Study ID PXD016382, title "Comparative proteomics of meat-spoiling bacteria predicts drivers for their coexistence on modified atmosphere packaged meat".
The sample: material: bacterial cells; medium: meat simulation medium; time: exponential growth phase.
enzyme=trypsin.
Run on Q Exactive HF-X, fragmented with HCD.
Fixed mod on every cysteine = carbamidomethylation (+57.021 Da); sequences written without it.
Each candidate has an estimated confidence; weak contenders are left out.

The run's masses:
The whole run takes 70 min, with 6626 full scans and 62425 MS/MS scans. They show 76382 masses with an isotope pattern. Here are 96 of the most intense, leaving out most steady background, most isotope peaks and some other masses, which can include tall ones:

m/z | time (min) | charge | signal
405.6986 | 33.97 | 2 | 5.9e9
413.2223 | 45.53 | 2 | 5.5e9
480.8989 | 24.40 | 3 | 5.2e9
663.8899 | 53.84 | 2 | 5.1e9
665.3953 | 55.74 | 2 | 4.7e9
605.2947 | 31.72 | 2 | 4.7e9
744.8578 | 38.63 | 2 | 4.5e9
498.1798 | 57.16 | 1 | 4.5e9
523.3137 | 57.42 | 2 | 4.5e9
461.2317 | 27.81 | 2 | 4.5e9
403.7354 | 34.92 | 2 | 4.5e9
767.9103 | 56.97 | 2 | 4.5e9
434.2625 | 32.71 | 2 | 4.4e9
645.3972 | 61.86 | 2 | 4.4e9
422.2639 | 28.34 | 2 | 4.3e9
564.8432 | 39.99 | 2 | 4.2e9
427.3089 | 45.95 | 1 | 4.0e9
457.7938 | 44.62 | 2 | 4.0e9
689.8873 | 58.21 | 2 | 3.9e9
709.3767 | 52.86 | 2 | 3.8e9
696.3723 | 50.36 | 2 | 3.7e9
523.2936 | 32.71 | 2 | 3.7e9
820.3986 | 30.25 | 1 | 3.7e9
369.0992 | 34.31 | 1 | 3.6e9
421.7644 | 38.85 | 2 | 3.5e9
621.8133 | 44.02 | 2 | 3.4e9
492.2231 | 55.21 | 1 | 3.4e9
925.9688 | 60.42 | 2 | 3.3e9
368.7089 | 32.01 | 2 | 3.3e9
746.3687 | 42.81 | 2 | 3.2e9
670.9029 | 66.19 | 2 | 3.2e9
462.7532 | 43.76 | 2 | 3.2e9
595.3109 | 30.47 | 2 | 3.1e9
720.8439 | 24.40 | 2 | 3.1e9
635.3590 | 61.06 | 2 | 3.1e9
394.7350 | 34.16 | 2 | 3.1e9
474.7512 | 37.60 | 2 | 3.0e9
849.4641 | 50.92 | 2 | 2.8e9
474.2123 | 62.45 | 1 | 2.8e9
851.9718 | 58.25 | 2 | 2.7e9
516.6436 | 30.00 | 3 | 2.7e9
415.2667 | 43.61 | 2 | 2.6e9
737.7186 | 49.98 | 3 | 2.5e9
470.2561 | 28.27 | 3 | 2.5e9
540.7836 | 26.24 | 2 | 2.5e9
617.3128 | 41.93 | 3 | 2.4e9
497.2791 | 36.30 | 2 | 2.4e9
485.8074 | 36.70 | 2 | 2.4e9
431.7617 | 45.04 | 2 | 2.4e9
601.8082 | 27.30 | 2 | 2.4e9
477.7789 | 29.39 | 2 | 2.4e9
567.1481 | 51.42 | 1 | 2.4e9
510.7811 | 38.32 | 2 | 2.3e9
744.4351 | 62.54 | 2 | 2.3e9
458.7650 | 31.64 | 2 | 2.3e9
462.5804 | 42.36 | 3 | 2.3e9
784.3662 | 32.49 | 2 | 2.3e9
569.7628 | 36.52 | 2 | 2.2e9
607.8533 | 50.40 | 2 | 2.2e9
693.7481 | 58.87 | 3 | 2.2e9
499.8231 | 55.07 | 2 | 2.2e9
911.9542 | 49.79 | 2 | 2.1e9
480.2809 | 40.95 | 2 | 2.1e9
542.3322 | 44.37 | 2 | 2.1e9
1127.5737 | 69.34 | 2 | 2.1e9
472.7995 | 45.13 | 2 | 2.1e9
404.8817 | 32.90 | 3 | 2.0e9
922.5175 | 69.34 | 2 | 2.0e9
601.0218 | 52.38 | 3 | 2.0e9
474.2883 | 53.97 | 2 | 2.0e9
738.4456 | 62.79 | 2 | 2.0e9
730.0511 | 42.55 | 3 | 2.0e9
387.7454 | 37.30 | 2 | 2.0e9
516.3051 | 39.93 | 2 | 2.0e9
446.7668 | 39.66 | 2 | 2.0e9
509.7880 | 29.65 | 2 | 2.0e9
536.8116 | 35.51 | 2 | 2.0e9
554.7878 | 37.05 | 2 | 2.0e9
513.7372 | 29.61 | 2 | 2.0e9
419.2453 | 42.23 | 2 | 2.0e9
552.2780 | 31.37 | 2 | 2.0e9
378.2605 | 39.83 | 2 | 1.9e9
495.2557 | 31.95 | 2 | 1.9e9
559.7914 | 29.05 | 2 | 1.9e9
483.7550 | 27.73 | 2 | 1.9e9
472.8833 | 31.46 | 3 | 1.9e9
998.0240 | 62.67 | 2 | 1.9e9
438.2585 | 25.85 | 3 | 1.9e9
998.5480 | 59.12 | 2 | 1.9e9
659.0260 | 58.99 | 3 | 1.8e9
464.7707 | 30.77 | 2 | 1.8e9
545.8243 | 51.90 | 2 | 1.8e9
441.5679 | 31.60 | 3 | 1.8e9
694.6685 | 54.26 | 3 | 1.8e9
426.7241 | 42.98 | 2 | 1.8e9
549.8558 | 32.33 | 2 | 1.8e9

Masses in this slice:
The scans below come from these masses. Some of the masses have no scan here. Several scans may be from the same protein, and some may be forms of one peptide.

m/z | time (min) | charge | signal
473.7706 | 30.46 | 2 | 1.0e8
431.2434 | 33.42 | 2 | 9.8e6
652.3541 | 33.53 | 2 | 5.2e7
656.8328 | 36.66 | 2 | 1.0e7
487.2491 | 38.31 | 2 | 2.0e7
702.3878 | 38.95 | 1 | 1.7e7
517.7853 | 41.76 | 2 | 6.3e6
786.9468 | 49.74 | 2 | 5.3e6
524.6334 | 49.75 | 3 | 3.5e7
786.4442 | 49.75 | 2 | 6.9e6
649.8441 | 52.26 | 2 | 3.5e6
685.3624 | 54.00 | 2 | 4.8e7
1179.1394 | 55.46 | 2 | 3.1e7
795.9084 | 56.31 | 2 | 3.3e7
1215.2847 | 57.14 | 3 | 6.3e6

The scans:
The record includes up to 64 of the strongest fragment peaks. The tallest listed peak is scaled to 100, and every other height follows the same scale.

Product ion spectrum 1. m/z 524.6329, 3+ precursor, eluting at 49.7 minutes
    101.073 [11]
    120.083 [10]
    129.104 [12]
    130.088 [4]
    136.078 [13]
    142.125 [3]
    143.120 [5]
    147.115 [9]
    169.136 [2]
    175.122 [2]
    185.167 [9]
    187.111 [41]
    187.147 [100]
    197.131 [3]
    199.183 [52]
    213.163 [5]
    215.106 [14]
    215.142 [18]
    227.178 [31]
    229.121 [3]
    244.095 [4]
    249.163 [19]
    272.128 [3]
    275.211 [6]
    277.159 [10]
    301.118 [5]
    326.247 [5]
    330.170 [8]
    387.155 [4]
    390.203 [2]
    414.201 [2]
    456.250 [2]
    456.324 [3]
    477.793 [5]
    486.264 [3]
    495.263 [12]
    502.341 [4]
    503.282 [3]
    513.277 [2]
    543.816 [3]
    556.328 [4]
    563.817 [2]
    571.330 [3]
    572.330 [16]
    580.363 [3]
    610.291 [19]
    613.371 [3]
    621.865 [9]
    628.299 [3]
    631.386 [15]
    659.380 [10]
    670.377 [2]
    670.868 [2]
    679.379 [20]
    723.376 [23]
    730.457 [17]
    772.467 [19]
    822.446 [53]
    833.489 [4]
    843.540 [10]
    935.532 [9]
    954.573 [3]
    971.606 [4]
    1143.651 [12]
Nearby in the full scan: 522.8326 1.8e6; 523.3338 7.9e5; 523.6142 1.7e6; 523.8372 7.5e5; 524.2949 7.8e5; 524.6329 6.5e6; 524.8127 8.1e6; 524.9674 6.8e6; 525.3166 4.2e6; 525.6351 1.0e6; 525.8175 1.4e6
Candidates, best first:
#1 TLDVGDQLVENLKK 99%
From: YhgE/Pip domain-containing protein (RAK27_01965, A0AAW9K0X0)
Peaks accounted for: 101.073 -> imm(Q), 129.104 -> y(1)-H2O, 130.088 -> y(1)-NH3, 147.115 -> y(1), 187.147 -> a(2), 197.131 -> b(2)-H2O, 215.142 -> b(2), 272.128 -> internal-DVG, 275.211 -> y(2), 301.118 -> internal-GDQ, 330.170 -> b(3), 387.155 -> internal-DVGD, 414.201 -> internal-GDQL, 456.250 -> internal-DQLV, 477.793 -> y(8)-NH3++, 486.264 -> b(5), 502.341 -> y(4), 543.816 -> y(9)++, 563.817 -> y(10)-NH3++, 572.330 -> y(10)++, 613.371 -> y(5)-H2O, 621.865 -> y(11)++, 631.386 -> y(5), 670.377 -> y(12)-H2O++, 670.868 -> y(12)-NH3++, 679.379 -> y(12)++, 730.457 -> y(6), 843.540 -> y(7), 954.573 -> y(8)-NH3, 971.606 -> y(8), 1143.651 -> y(10)
Probably mixed in: LIVIDGGFSK (2+, m/z 524.81): 227.178 -> b(2), 326.247 -> b(3), 495.263 -> y(5), 610.291 -> y(6), 723.376 -> y(7), 822.446 -> y(8), 935.532 -> y(9)

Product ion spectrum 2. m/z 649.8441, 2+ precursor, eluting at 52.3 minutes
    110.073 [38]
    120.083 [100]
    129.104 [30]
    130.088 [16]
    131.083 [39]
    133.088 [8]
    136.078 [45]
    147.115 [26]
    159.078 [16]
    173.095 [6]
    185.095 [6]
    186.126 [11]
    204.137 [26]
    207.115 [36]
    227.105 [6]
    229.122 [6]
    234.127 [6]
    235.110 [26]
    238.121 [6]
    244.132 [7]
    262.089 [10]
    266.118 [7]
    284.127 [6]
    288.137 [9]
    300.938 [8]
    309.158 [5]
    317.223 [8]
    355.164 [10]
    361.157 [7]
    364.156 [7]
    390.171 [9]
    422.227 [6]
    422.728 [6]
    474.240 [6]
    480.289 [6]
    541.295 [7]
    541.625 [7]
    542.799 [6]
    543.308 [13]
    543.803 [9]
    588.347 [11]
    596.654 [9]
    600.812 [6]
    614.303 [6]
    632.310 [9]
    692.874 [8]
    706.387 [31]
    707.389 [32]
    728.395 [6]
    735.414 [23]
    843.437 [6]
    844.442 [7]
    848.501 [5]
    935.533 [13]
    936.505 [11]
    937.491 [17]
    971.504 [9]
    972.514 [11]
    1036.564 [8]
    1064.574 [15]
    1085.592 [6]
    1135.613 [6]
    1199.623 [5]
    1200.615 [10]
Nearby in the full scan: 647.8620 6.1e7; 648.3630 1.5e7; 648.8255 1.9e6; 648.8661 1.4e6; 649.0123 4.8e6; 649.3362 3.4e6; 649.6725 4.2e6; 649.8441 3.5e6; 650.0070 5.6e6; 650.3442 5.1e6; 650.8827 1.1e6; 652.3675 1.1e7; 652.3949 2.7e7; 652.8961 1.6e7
Candidates, best first:
#1 YAESIFAQIEK 99%
From: YhgE/Pip domain-containing protein (RAK27_01965, A0AAW9K0X0)
Peaks accounted for: 120.083 -> imm(F), 129.104 -> y(1)-H2O, 130.088 -> y(1)-NH3, 136.078 -> imm(Y), 147.115 -> y(1), 207.115 -> a(2), 235.110 -> b(2), 364.156 -> b(3), 588.347 -> y(5), 735.414 -> y(6), 848.501 -> y(7), 935.533 -> y(8), 1064.574 -> y(9), 1135.613 -> y(10)

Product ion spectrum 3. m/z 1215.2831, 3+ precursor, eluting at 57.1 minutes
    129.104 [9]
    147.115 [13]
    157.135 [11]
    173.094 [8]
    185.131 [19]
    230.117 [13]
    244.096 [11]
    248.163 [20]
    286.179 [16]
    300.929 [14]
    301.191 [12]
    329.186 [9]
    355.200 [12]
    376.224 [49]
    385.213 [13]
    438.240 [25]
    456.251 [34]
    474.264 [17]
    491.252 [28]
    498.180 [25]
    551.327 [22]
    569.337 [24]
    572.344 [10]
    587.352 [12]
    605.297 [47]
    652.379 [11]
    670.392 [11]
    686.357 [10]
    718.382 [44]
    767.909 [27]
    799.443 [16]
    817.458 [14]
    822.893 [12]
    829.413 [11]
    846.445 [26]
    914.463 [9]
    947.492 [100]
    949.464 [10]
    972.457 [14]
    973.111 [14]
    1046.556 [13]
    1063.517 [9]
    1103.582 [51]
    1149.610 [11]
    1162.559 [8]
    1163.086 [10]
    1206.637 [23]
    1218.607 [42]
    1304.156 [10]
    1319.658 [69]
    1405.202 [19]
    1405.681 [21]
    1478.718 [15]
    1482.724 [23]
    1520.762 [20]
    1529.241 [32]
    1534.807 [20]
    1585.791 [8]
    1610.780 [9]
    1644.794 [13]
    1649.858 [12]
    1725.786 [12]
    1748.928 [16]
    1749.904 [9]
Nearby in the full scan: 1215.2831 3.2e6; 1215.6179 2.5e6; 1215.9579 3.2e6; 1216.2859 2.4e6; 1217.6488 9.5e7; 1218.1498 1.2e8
Candidates, best first:
#1 LATSTITFSDGANKLEVGLDQYTDGVTQLNDGATK 99%
From: YhgE/Pip domain-containing protein (RAK27_01965, A0AAW9K0X0)
Peaks accounted for: 129.104 -> y(1)-H2O, 147.115 -> y(1), 157.135 -> a(2), 173.094 -> internal-AT, 185.131 -> b(2), 230.117 -> internal-TQ, 244.096 -> internal-DQ, 248.163 -> y(2), 286.179 -> b(3), 301.191 -> y(3)-H2O, 329.186 -> internal-VTQ, 355.200 -> b(4)-H2O, 376.224 -> y(4), 385.213 -> internal-VGLD, 456.251 -> b(5)-H2O, 474.264 -> b(5), 491.252 -> y(5), 569.337 -> b(6)-H2O, 587.352 -> b(6), 605.297 -> y(6), 670.392 -> b(7)-H2O, 718.382 -> y(7), 817.458 -> b(8)-H2O, 829.413 -> y(8)-NH3, 846.445 -> y(8), 947.492 -> y(9), 1046.556 -> y(10), 1103.582 -> y(11), 1163.086 -> b(22)++, 1218.607 -> y(12), 1304.156 -> y(25)++, 1319.658 -> y(13), 1405.202 -> y(27)++, 1478.718 -> y(28)++, 1482.724 -> y(14), 1529.241 -> y(29)++, 1585.791 -> y(30)++, 1610.780 -> y(15), 1649.858 -> b(16), 1748.928 -> b(17)

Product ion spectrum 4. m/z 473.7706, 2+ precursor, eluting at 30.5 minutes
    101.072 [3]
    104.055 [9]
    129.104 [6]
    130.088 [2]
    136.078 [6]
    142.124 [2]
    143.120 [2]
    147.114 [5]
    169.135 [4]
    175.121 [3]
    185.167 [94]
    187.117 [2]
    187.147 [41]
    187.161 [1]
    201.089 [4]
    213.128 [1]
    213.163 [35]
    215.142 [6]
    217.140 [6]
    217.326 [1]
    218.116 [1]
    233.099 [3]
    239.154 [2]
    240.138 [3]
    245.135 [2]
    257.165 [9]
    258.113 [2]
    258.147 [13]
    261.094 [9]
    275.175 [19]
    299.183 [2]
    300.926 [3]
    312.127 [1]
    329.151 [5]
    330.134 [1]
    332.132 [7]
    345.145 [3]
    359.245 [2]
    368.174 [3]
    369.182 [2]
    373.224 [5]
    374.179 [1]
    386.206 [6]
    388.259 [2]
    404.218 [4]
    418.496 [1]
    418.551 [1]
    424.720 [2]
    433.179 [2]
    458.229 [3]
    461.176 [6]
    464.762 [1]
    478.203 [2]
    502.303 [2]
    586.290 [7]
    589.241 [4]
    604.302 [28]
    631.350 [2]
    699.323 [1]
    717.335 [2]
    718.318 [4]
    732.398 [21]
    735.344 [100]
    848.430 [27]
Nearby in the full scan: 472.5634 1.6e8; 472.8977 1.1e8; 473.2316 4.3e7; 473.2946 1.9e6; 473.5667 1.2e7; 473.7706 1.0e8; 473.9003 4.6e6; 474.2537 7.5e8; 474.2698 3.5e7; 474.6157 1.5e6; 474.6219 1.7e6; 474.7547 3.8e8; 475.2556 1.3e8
Candidates, best first:
#1 TITENLQK 99%
From: YhgE/Pip domain-containing protein (RAK27_01965, A0AAW9K0X0)
Peaks accounted for: 101.072 -> imm(Q), 129.104 -> y(1)-H2O, 130.088 -> y(1)-NH3, 147.114 -> y(1), 187.147 -> a(2), 215.142 -> b(2), 257.165 -> y(2)-H2O, 258.147 -> y(2)-NH3, 275.175 -> y(2), 345.145 -> internal-TEN, 388.259 -> y(3), 458.229 -> internal-ITEN, 464.762 -> p-H2O++, 502.303 -> y(4), 631.350 -> y(5), 732.398 -> y(6)
Probably mixed in: VLMEAEQK (2+, m/z 474.25): 213.163 -> b(2), 404.218 -> y(3), 604.302 -> y(5), 735.344 -> y(6), 848.430 -> y(7)

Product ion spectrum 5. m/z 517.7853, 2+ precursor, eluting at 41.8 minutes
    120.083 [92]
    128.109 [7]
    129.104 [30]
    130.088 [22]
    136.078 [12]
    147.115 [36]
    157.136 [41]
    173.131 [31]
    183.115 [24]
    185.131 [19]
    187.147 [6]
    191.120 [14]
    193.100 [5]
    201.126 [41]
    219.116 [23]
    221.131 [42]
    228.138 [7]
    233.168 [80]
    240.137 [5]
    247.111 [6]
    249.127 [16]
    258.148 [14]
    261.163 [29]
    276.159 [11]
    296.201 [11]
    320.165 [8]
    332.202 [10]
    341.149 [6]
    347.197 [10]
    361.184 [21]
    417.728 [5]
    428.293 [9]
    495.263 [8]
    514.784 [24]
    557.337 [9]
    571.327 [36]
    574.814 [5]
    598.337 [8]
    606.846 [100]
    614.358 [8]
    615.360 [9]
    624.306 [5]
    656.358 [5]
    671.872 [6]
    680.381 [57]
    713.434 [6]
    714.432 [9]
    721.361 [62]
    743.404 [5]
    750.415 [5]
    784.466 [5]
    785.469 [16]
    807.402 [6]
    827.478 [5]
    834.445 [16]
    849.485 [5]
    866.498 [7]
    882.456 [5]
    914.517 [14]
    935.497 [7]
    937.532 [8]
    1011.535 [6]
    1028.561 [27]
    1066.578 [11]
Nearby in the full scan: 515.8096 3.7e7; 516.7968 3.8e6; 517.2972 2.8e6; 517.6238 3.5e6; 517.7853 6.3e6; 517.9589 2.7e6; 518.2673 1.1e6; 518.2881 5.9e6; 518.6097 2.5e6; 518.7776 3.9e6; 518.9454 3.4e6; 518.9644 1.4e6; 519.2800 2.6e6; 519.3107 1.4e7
Candidates, best first:
#1 VTLPENFSK 99%
From: YhgE/Pip domain-containing protein (RAK27_01965, A0AAW9K0X0)
Peaks accounted for: 120.083 -> imm(F), 129.104 -> y(1)-H2O, 130.088 -> y(1)-NH3, 147.115 -> y(1), 173.131 -> a(2), 183.115 -> b(2)-H2O, 201.126 -> b(2), 296.201 -> b(3)-H2O, 341.149 -> internal-PEN, 361.184 -> y(6)++, 417.728 -> y(7)++, 495.263 -> y(4), 624.306 -> y(5), 721.361 -> y(6), 834.445 -> y(7), 935.497 -> y(8)

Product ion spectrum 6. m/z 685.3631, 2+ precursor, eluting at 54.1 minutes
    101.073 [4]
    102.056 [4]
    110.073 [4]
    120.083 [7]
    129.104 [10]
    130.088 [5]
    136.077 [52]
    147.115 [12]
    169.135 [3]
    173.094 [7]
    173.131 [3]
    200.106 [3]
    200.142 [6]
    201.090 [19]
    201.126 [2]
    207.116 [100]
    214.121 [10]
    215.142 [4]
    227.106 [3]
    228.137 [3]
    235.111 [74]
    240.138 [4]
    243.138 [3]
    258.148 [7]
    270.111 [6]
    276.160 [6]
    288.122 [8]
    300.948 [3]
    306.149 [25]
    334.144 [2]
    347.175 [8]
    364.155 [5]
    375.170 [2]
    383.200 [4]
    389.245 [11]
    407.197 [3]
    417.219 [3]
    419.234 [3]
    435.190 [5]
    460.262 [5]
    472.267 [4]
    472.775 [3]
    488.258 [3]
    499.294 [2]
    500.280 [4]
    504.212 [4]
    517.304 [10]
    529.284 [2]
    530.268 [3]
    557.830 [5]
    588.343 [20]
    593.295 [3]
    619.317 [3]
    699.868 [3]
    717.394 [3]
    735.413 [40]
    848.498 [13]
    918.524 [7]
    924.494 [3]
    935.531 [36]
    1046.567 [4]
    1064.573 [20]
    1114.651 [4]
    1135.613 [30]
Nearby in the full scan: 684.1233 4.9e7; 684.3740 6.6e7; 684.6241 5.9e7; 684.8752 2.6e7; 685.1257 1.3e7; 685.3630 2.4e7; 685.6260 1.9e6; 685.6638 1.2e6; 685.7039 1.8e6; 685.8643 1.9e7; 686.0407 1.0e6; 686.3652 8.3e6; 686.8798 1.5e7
Compared with scan 2, the neutral mass is about 71.04 Da heavier. Recurring here: scan 2's y(1), y(5), y(6), y(7), y(8), y(9) and y(10). Shifted by that mass: that scan's b(2) to 306.149 (b(3) here), b(3) to 435.190 (b(4) here).
Candidates, best first:
#1 AYAESIFAQIEK 99%
From: YhgE/Pip domain-containing protein (RAK27_01965, A0AAW9K0X0)
Peaks accounted for: 101.073 -> imm(Q), 102.056 -> imm(E), 120.083 -> imm(F), 129.104 -> y(1)-H2O, 130.088 -> y(1)-NH3, 136.077 -> imm(Y), 147.115 -> y(1), 173.094 -> internal-AE-CO, 173.131 -> internal-SI-CO, 200.106 -> internal-AQ, 201.090 -> internal-AE, 201.126 -> internal-SI, 207.116 -> a(2), 215.142 -> internal-IE-CO, 235.111 -> b(2), 243.138 -> internal-IE, 258.148 -> y(2)-H2O, 270.111 -> internal-AES-H2O, 276.160 -> y(2), 288.122 -> internal-AES, 306.149 -> b(3), 347.175 -> internal-FAQ, 364.155 -> internal-YAE, 389.245 -> y(3), 407.197 -> a(4), 419.234 -> internal-SIFA, 435.190 -> b(4), 460.262 -> internal-IFAQ, 499.294 -> y(4)-H2O, 500.280 -> y(4)-NH3, 504.212 -> b(5)-H2O, 517.304 -> y(4), 588.343 -> y(5), 735.413 -> y(6), 848.498 -> y(7), 935.531 -> y(8), 1046.567 -> y(9)-H2O, 1064.573 -> y(9), 1135.613 -> y(10)

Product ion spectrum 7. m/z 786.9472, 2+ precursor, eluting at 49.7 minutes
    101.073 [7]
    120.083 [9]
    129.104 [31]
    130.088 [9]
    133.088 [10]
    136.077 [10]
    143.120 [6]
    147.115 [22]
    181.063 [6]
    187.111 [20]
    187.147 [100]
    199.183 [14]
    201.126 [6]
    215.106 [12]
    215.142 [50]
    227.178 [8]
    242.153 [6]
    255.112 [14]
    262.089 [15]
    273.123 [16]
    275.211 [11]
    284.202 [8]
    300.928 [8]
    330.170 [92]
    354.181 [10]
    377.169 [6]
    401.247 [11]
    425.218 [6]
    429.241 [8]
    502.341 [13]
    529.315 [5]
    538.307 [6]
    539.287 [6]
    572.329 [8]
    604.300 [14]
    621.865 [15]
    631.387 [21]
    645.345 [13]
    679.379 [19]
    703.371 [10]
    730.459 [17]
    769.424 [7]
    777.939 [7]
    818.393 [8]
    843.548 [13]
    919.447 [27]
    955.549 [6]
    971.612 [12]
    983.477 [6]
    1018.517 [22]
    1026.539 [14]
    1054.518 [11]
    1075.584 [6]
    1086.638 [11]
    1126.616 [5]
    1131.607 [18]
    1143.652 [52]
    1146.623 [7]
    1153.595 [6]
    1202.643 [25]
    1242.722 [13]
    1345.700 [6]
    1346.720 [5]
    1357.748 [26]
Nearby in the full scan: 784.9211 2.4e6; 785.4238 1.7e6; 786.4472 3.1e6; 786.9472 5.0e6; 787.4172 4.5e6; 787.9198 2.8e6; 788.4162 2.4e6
Candidates, best first:
#1 TLDVGDQLVENLKK picked at isotope +1 99%
From: YhgE/Pip domain-containing protein (RAK27_01965, A0AAW9K0X0)
Peaks accounted for: 101.073 -> imm(Q), 129.104 -> y(1)-H2O, 130.088 -> y(1)-NH3, 147.115 -> y(1), 187.111 -> internal-DV-CO, 187.147 -> a(2), 215.106 -> internal-DV, 215.142 -> b(2), 242.153 -> internal-QL, 275.211 -> y(2), 330.170 -> b(3), 401.247 -> a(4), 429.241 -> b(4), 502.341 -> y(4), 572.329 -> y(10)++, 621.865 -> y(11)++, 631.387 -> y(5), 679.379 -> y(12)++, 730.459 -> y(6), 777.939 -> p-NH3++, 843.548 -> y(7), 1086.638 -> y(9), 1126.616 -> y(10)-NH3, 1143.652 -> y(10), 1242.722 -> y(11), 1357.748 -> y(12)

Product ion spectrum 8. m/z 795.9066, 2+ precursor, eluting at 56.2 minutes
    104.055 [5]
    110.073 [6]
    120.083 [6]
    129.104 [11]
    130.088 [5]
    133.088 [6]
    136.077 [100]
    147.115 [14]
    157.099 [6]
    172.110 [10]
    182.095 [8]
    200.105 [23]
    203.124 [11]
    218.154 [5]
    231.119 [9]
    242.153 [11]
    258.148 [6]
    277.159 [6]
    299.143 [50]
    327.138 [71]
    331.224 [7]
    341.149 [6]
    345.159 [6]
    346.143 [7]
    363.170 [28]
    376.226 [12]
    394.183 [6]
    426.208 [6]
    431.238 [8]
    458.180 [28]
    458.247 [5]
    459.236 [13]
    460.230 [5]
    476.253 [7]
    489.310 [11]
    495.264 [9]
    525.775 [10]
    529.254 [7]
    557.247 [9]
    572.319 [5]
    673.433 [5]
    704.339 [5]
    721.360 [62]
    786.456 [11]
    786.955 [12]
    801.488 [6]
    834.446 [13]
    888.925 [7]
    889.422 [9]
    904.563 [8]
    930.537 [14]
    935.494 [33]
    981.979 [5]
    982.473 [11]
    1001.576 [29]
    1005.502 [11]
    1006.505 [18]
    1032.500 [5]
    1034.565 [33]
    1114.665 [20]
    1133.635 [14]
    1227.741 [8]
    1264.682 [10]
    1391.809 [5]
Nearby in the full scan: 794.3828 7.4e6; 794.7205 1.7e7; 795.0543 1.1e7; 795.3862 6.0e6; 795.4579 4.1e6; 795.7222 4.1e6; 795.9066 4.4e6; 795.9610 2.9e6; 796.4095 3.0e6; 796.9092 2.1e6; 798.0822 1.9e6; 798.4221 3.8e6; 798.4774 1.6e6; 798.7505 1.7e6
Compared with scan 5, this peptide measures about 556.24 Da heavier. Shared peaks include that scan's y(1), y(4), y(6), y(7) and y(8).
Candidates, best first:
#1 YYMVVTLPENFSK 99%
From: YhgE/Pip domain-containing protein (RAK27_01965, A0AAW9K0X0)
Peaks accounted for: 104.055 -> imm(M), 120.083 -> imm(F), 129.104 -> y(1)-H2O, 130.088 -> y(1)-NH3, 136.077 -> imm(Y), 147.115 -> y(1), 203.124 -> internal-MV-CO, 231.119 -> internal-MV, 299.143 -> a(2), 327.138 -> b(2), 341.149 -> internal-PEN, 394.183 -> internal-YMV, 431.238 -> internal-MVVT, 458.180 -> b(3), 495.264 -> y(4), 529.254 -> a(4), 557.247 -> b(4), 704.339 -> y(6)-NH3, 721.360 -> y(6), 834.446 -> y(7), 935.494 -> y(8), 1034.565 -> y(9), 1133.635 -> y(10), 1264.682 -> y(11)
Probably mixed in: QAYLLAEQAILGTAK (2+, m/z 795.46): 200.105 -> b(2), 218.154 -> y(2), 363.170 -> b(3), 376.226 -> y(4), 489.310 -> y(5), 673.433 -> y(7), 801.488 -> y(8), 930.537 -> y(9), 1001.576 -> y(10), 1114.665 -> y(11), 1227.741 -> y(12)

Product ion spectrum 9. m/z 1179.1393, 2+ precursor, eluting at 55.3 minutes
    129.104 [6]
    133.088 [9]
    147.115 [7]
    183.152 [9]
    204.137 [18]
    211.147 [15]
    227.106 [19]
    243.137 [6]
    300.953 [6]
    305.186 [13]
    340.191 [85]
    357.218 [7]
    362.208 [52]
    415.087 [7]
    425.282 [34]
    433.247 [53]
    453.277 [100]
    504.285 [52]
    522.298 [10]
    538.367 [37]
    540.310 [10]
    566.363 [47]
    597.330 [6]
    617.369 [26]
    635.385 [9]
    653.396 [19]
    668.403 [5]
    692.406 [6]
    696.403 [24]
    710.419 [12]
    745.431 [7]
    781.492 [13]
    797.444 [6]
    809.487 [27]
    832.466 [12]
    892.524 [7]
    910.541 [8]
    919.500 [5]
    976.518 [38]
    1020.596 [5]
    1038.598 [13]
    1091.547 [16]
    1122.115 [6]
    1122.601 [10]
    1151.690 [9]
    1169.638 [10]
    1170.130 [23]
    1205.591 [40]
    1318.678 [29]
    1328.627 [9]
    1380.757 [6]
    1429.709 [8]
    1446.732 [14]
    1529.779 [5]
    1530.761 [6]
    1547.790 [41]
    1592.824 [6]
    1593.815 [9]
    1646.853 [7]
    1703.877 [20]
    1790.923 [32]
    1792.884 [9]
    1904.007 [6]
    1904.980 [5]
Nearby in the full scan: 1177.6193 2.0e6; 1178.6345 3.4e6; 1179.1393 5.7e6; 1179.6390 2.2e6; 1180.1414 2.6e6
Candidates, best first:
#1 LPELISGVTQLNDGSSQLAAGTGK picked at isotope +1 99%
From: YhgE/Pip domain-containing protein (RAK27_01965, A0AAW9K0X0)
Peaks accounted for: 129.104 -> y(1)-H2O, 147.115 -> y(1), 183.152 -> a(2), 204.137 -> y(2), 211.147 -> b(2), 227.106 -> internal-PE, 243.137 -> internal-EL, 305.186 -> y(3), 340.191 -> b(3), 357.218 -> internal-ISGV, 362.208 -> y(4), 425.282 -> a(4), 433.247 -> y(5), 453.277 -> b(4), 504.285 -> y(6), 538.367 -> a(5), 540.310 -> internal-PELIS, 566.363 -> b(5), 597.330 -> internal-PELISG, 617.369 -> y(7), 635.385 -> b(6)-H2O, 653.396 -> b(6), 692.406 -> b(7)-H2O, 710.419 -> b(7), 745.431 -> y(8), 781.492 -> a(8), 809.487 -> b(8), 832.466 -> y(9), 892.524 -> b(9)-H2O, 910.541 -> b(9), 919.500 -> y(10), 976.518 -> y(11), 1020.596 -> b(10)-H2O, 1038.598 -> b(10), 1091.547 -> y(12), 1151.690 -> b(11), 1169.638 -> p-H2O++, 1170.130 -> p-NH3++, 1205.591 -> y(13), 1318.678 -> y(14), 1380.757 -> b(13), 1429.709 -> y(15)-NH3, 1446.732 -> y(15), 1529.779 -> y(16)-H2O, 1530.761 -> y(16)-NH3, 1547.790 -> y(16), 1646.853 -> y(17), 1703.877 -> y(18), 1790.923 -> y(19), 1904.007 -> y(20)

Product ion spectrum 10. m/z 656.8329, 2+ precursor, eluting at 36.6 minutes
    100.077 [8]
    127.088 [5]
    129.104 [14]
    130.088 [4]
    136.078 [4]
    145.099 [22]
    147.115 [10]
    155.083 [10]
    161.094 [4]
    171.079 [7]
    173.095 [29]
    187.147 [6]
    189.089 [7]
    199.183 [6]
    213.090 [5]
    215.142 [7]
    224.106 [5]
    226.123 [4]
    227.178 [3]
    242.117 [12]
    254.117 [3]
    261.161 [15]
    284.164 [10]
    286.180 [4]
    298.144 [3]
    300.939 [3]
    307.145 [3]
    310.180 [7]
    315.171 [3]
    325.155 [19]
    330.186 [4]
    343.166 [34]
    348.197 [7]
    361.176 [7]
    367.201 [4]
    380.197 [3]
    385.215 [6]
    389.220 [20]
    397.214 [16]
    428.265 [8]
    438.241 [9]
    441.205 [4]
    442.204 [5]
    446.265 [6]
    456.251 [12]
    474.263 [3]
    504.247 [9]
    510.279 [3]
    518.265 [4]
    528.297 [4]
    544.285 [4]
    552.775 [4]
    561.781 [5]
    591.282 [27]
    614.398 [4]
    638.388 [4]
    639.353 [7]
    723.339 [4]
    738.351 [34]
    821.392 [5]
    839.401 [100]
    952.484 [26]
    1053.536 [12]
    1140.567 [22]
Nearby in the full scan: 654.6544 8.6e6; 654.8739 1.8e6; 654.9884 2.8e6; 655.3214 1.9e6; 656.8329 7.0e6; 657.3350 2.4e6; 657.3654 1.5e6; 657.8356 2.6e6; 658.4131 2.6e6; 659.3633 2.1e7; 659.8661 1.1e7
Candidates, best first:
#1 ATSTITFSDGANK 99%
From: YhgE/Pip domain-containing protein (RAK27_01965, A0AAW9K0X0)
Peaks accounted for: 129.104 -> y(1)-H2O, 130.088 -> y(1)-NH3, 145.099 -> a(2), 147.115 -> y(1), 155.083 -> b(2)-H2O, 161.094 -> internal-TS-CO, 171.079 -> internal-TS-H2O, 173.095 -> b(2), 187.147 -> internal-TI-CO, 189.089 -> internal-TS, 215.142 -> internal-TI, 242.117 -> b(3)-H2O, 261.161 -> y(2), 315.171 -> y(3)-NH3, 343.166 -> b(4)-H2O, 361.176 -> b(4), 389.220 -> y(4), 446.265 -> a(5), 456.251 -> b(5)-H2O, 474.263 -> b(5), 504.247 -> y(5), 518.265 -> y(10)-H2O++, 561.781 -> y(11)-H2O++, 591.282 -> y(6), 738.351 -> y(7), 821.392 -> y(8)-H2O, 839.401 -> y(8), 952.484 -> y(9), 1053.536 -> y(10), 1140.567 -> y(11)

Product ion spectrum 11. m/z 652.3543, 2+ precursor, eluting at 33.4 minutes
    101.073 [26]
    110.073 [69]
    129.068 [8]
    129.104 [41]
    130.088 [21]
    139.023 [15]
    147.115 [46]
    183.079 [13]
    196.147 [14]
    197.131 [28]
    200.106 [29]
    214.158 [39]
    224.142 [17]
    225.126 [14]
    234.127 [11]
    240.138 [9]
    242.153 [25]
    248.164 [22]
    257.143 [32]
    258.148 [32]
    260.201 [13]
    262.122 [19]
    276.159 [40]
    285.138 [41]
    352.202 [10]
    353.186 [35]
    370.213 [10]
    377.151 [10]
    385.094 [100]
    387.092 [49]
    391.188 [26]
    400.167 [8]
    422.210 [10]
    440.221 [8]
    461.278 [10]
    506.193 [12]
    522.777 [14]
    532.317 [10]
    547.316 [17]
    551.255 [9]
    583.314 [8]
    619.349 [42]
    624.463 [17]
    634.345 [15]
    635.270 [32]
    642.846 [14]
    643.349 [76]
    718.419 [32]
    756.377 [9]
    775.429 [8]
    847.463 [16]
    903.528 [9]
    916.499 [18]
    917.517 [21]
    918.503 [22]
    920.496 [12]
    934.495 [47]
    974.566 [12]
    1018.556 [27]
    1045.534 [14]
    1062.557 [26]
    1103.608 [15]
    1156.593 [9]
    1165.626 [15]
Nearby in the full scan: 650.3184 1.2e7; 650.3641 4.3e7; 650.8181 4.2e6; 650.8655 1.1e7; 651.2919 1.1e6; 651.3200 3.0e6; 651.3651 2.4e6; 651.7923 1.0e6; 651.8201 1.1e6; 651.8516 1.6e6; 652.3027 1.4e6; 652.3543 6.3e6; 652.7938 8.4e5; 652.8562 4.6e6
Candidates, best first:
#1 QLQSEVSANVTK 99%
From: YhgE/Pip domain-containing protein (RAK27_01965, A0AAW9K0X0)
Peaks accounted for: 101.073 -> a(1), 129.104 -> y(1)-H2O, 130.088 -> y(1)-NH3, 147.115 -> y(1), 214.158 -> a(2), 224.142 -> b(2)-H2O, 225.126 -> b(2)-NH3, 240.138 -> internal-VSA-H2O, 242.153 -> b(2), 248.164 -> y(2), 258.148 -> internal-VSA, 352.202 -> b(3)-H2O, 353.186 -> b(3)-NH3, 370.213 -> b(3), 440.221 -> b(4)-NH3, 461.278 -> y(4), 522.777 -> y(10)-H2O++, 532.317 -> y(5), 619.349 -> y(6), 643.349 -> p-H2O++, 718.419 -> y(7), 847.463 -> y(8), 934.495 -> y(9), 1045.534 -> y(10)-NH3, 1062.557 -> y(10)

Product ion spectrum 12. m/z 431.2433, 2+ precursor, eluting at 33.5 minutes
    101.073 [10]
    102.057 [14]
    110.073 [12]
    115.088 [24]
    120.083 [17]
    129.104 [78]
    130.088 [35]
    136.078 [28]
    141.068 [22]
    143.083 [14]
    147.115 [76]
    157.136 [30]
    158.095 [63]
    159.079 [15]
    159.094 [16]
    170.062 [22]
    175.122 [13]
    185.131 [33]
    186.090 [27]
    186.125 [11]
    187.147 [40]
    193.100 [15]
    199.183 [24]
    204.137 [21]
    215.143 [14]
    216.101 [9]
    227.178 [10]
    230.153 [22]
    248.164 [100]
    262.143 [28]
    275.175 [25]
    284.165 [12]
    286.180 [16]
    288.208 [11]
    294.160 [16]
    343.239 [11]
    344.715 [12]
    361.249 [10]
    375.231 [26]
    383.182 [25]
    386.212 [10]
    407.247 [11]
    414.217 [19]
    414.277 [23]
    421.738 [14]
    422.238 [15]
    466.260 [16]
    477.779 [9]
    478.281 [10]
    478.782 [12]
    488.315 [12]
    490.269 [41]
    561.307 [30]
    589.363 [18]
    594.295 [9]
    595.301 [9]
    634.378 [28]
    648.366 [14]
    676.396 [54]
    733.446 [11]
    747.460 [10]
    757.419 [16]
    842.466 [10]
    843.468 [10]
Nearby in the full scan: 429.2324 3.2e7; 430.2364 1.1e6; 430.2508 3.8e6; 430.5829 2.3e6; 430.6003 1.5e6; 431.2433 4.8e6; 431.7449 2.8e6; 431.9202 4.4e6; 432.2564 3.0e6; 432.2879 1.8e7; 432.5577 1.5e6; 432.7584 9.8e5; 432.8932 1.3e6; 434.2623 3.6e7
Candidates, best first:
#1 NASTLLDK 99%
From: YhgE/Pip domain-containing protein (RAK27_01965, A0AAW9K0X0)
Peaks accounted for: 129.104 -> y(1)-H2O, 130.088 -> y(1)-NH3, 147.115 -> y(1), 158.095 -> a(2), 186.090 -> b(2), 262.143 -> y(2), 286.180 -> y(5)-H2O++, 375.231 -> y(3), 422.238 -> p-H2O++, 488.315 -> y(4), 589.363 -> y(5), 676.396 -> y(6)
Probably mixed in: VGHIINVASQAGK (3+, m/z 431.92): 204.137 -> y(2), 275.175 -> y(3), 294.160 -> b(3), 407.247 -> b(4), 490.269 -> y(5), 561.307 -> y(6), 634.378 -> b(6), 733.446 -> b(7)

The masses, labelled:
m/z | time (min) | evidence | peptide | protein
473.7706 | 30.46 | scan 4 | TITENLQK | YhgE/Pip domain-containing protein (A0AAW9K0X0)
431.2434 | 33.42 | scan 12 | NASTLLDK | YhgE/Pip domain-containing protein (A0AAW9K0X0)
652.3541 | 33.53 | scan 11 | QLQSEVSANVTK | YhgE/Pip domain-containing protein (A0AAW9K0X0)
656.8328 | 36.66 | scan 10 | ATSTITFSDGANK | YhgE/Pip domain-containing protein (A0AAW9K0X0)
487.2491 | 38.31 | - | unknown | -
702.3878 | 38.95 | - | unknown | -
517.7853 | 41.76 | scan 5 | VTLPENFSK | YhgE/Pip domain-containing protein (A0AAW9K0X0)
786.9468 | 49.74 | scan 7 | TLDVGDQLVENLKK picked at isotope +1 | YhgE/Pip domain-containing protein (A0AAW9K0X0)
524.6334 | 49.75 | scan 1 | TLDVGDQLVENLKK | YhgE/Pip domain-containing protein (A0AAW9K0X0)
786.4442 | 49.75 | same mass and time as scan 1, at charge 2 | TLDVGDQLVENLKK | YhgE/Pip domain-containing protein (A0AAW9K0X0)
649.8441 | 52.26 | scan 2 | YAESIFAQIEK | YhgE/Pip domain-containing protein (A0AAW9K0X0)
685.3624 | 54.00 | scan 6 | AYAESIFAQIEK | YhgE/Pip domain-containing protein (A0AAW9K0X0)
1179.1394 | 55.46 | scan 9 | LPELISGVTQLNDGSSQLAAGTGK picked at isotope +1 | YhgE/Pip domain-containing protein (A0AAW9K0X0)
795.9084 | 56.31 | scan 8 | YYMVVTLPENFSK | YhgE/Pip domain-containing protein (A0AAW9K0X0)
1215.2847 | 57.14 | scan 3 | LATSTITFSDGANKLEVGLDQYTDGVTQLNDGATK | YhgE/Pip domain-containing protein (A0AAW9K0X0)

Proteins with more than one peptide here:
- Scans 1, 2, 3, 4, 5, 6, 7, 8, 9, 10, 11 and 12: 11 peptides of YhgE/Pip domain-containing protein (RAK27_01965, A0AAW9K0X0). These scans cover residues 68-81, 104-124, 153-176, 204-246 and 523-546 of its 842 residues.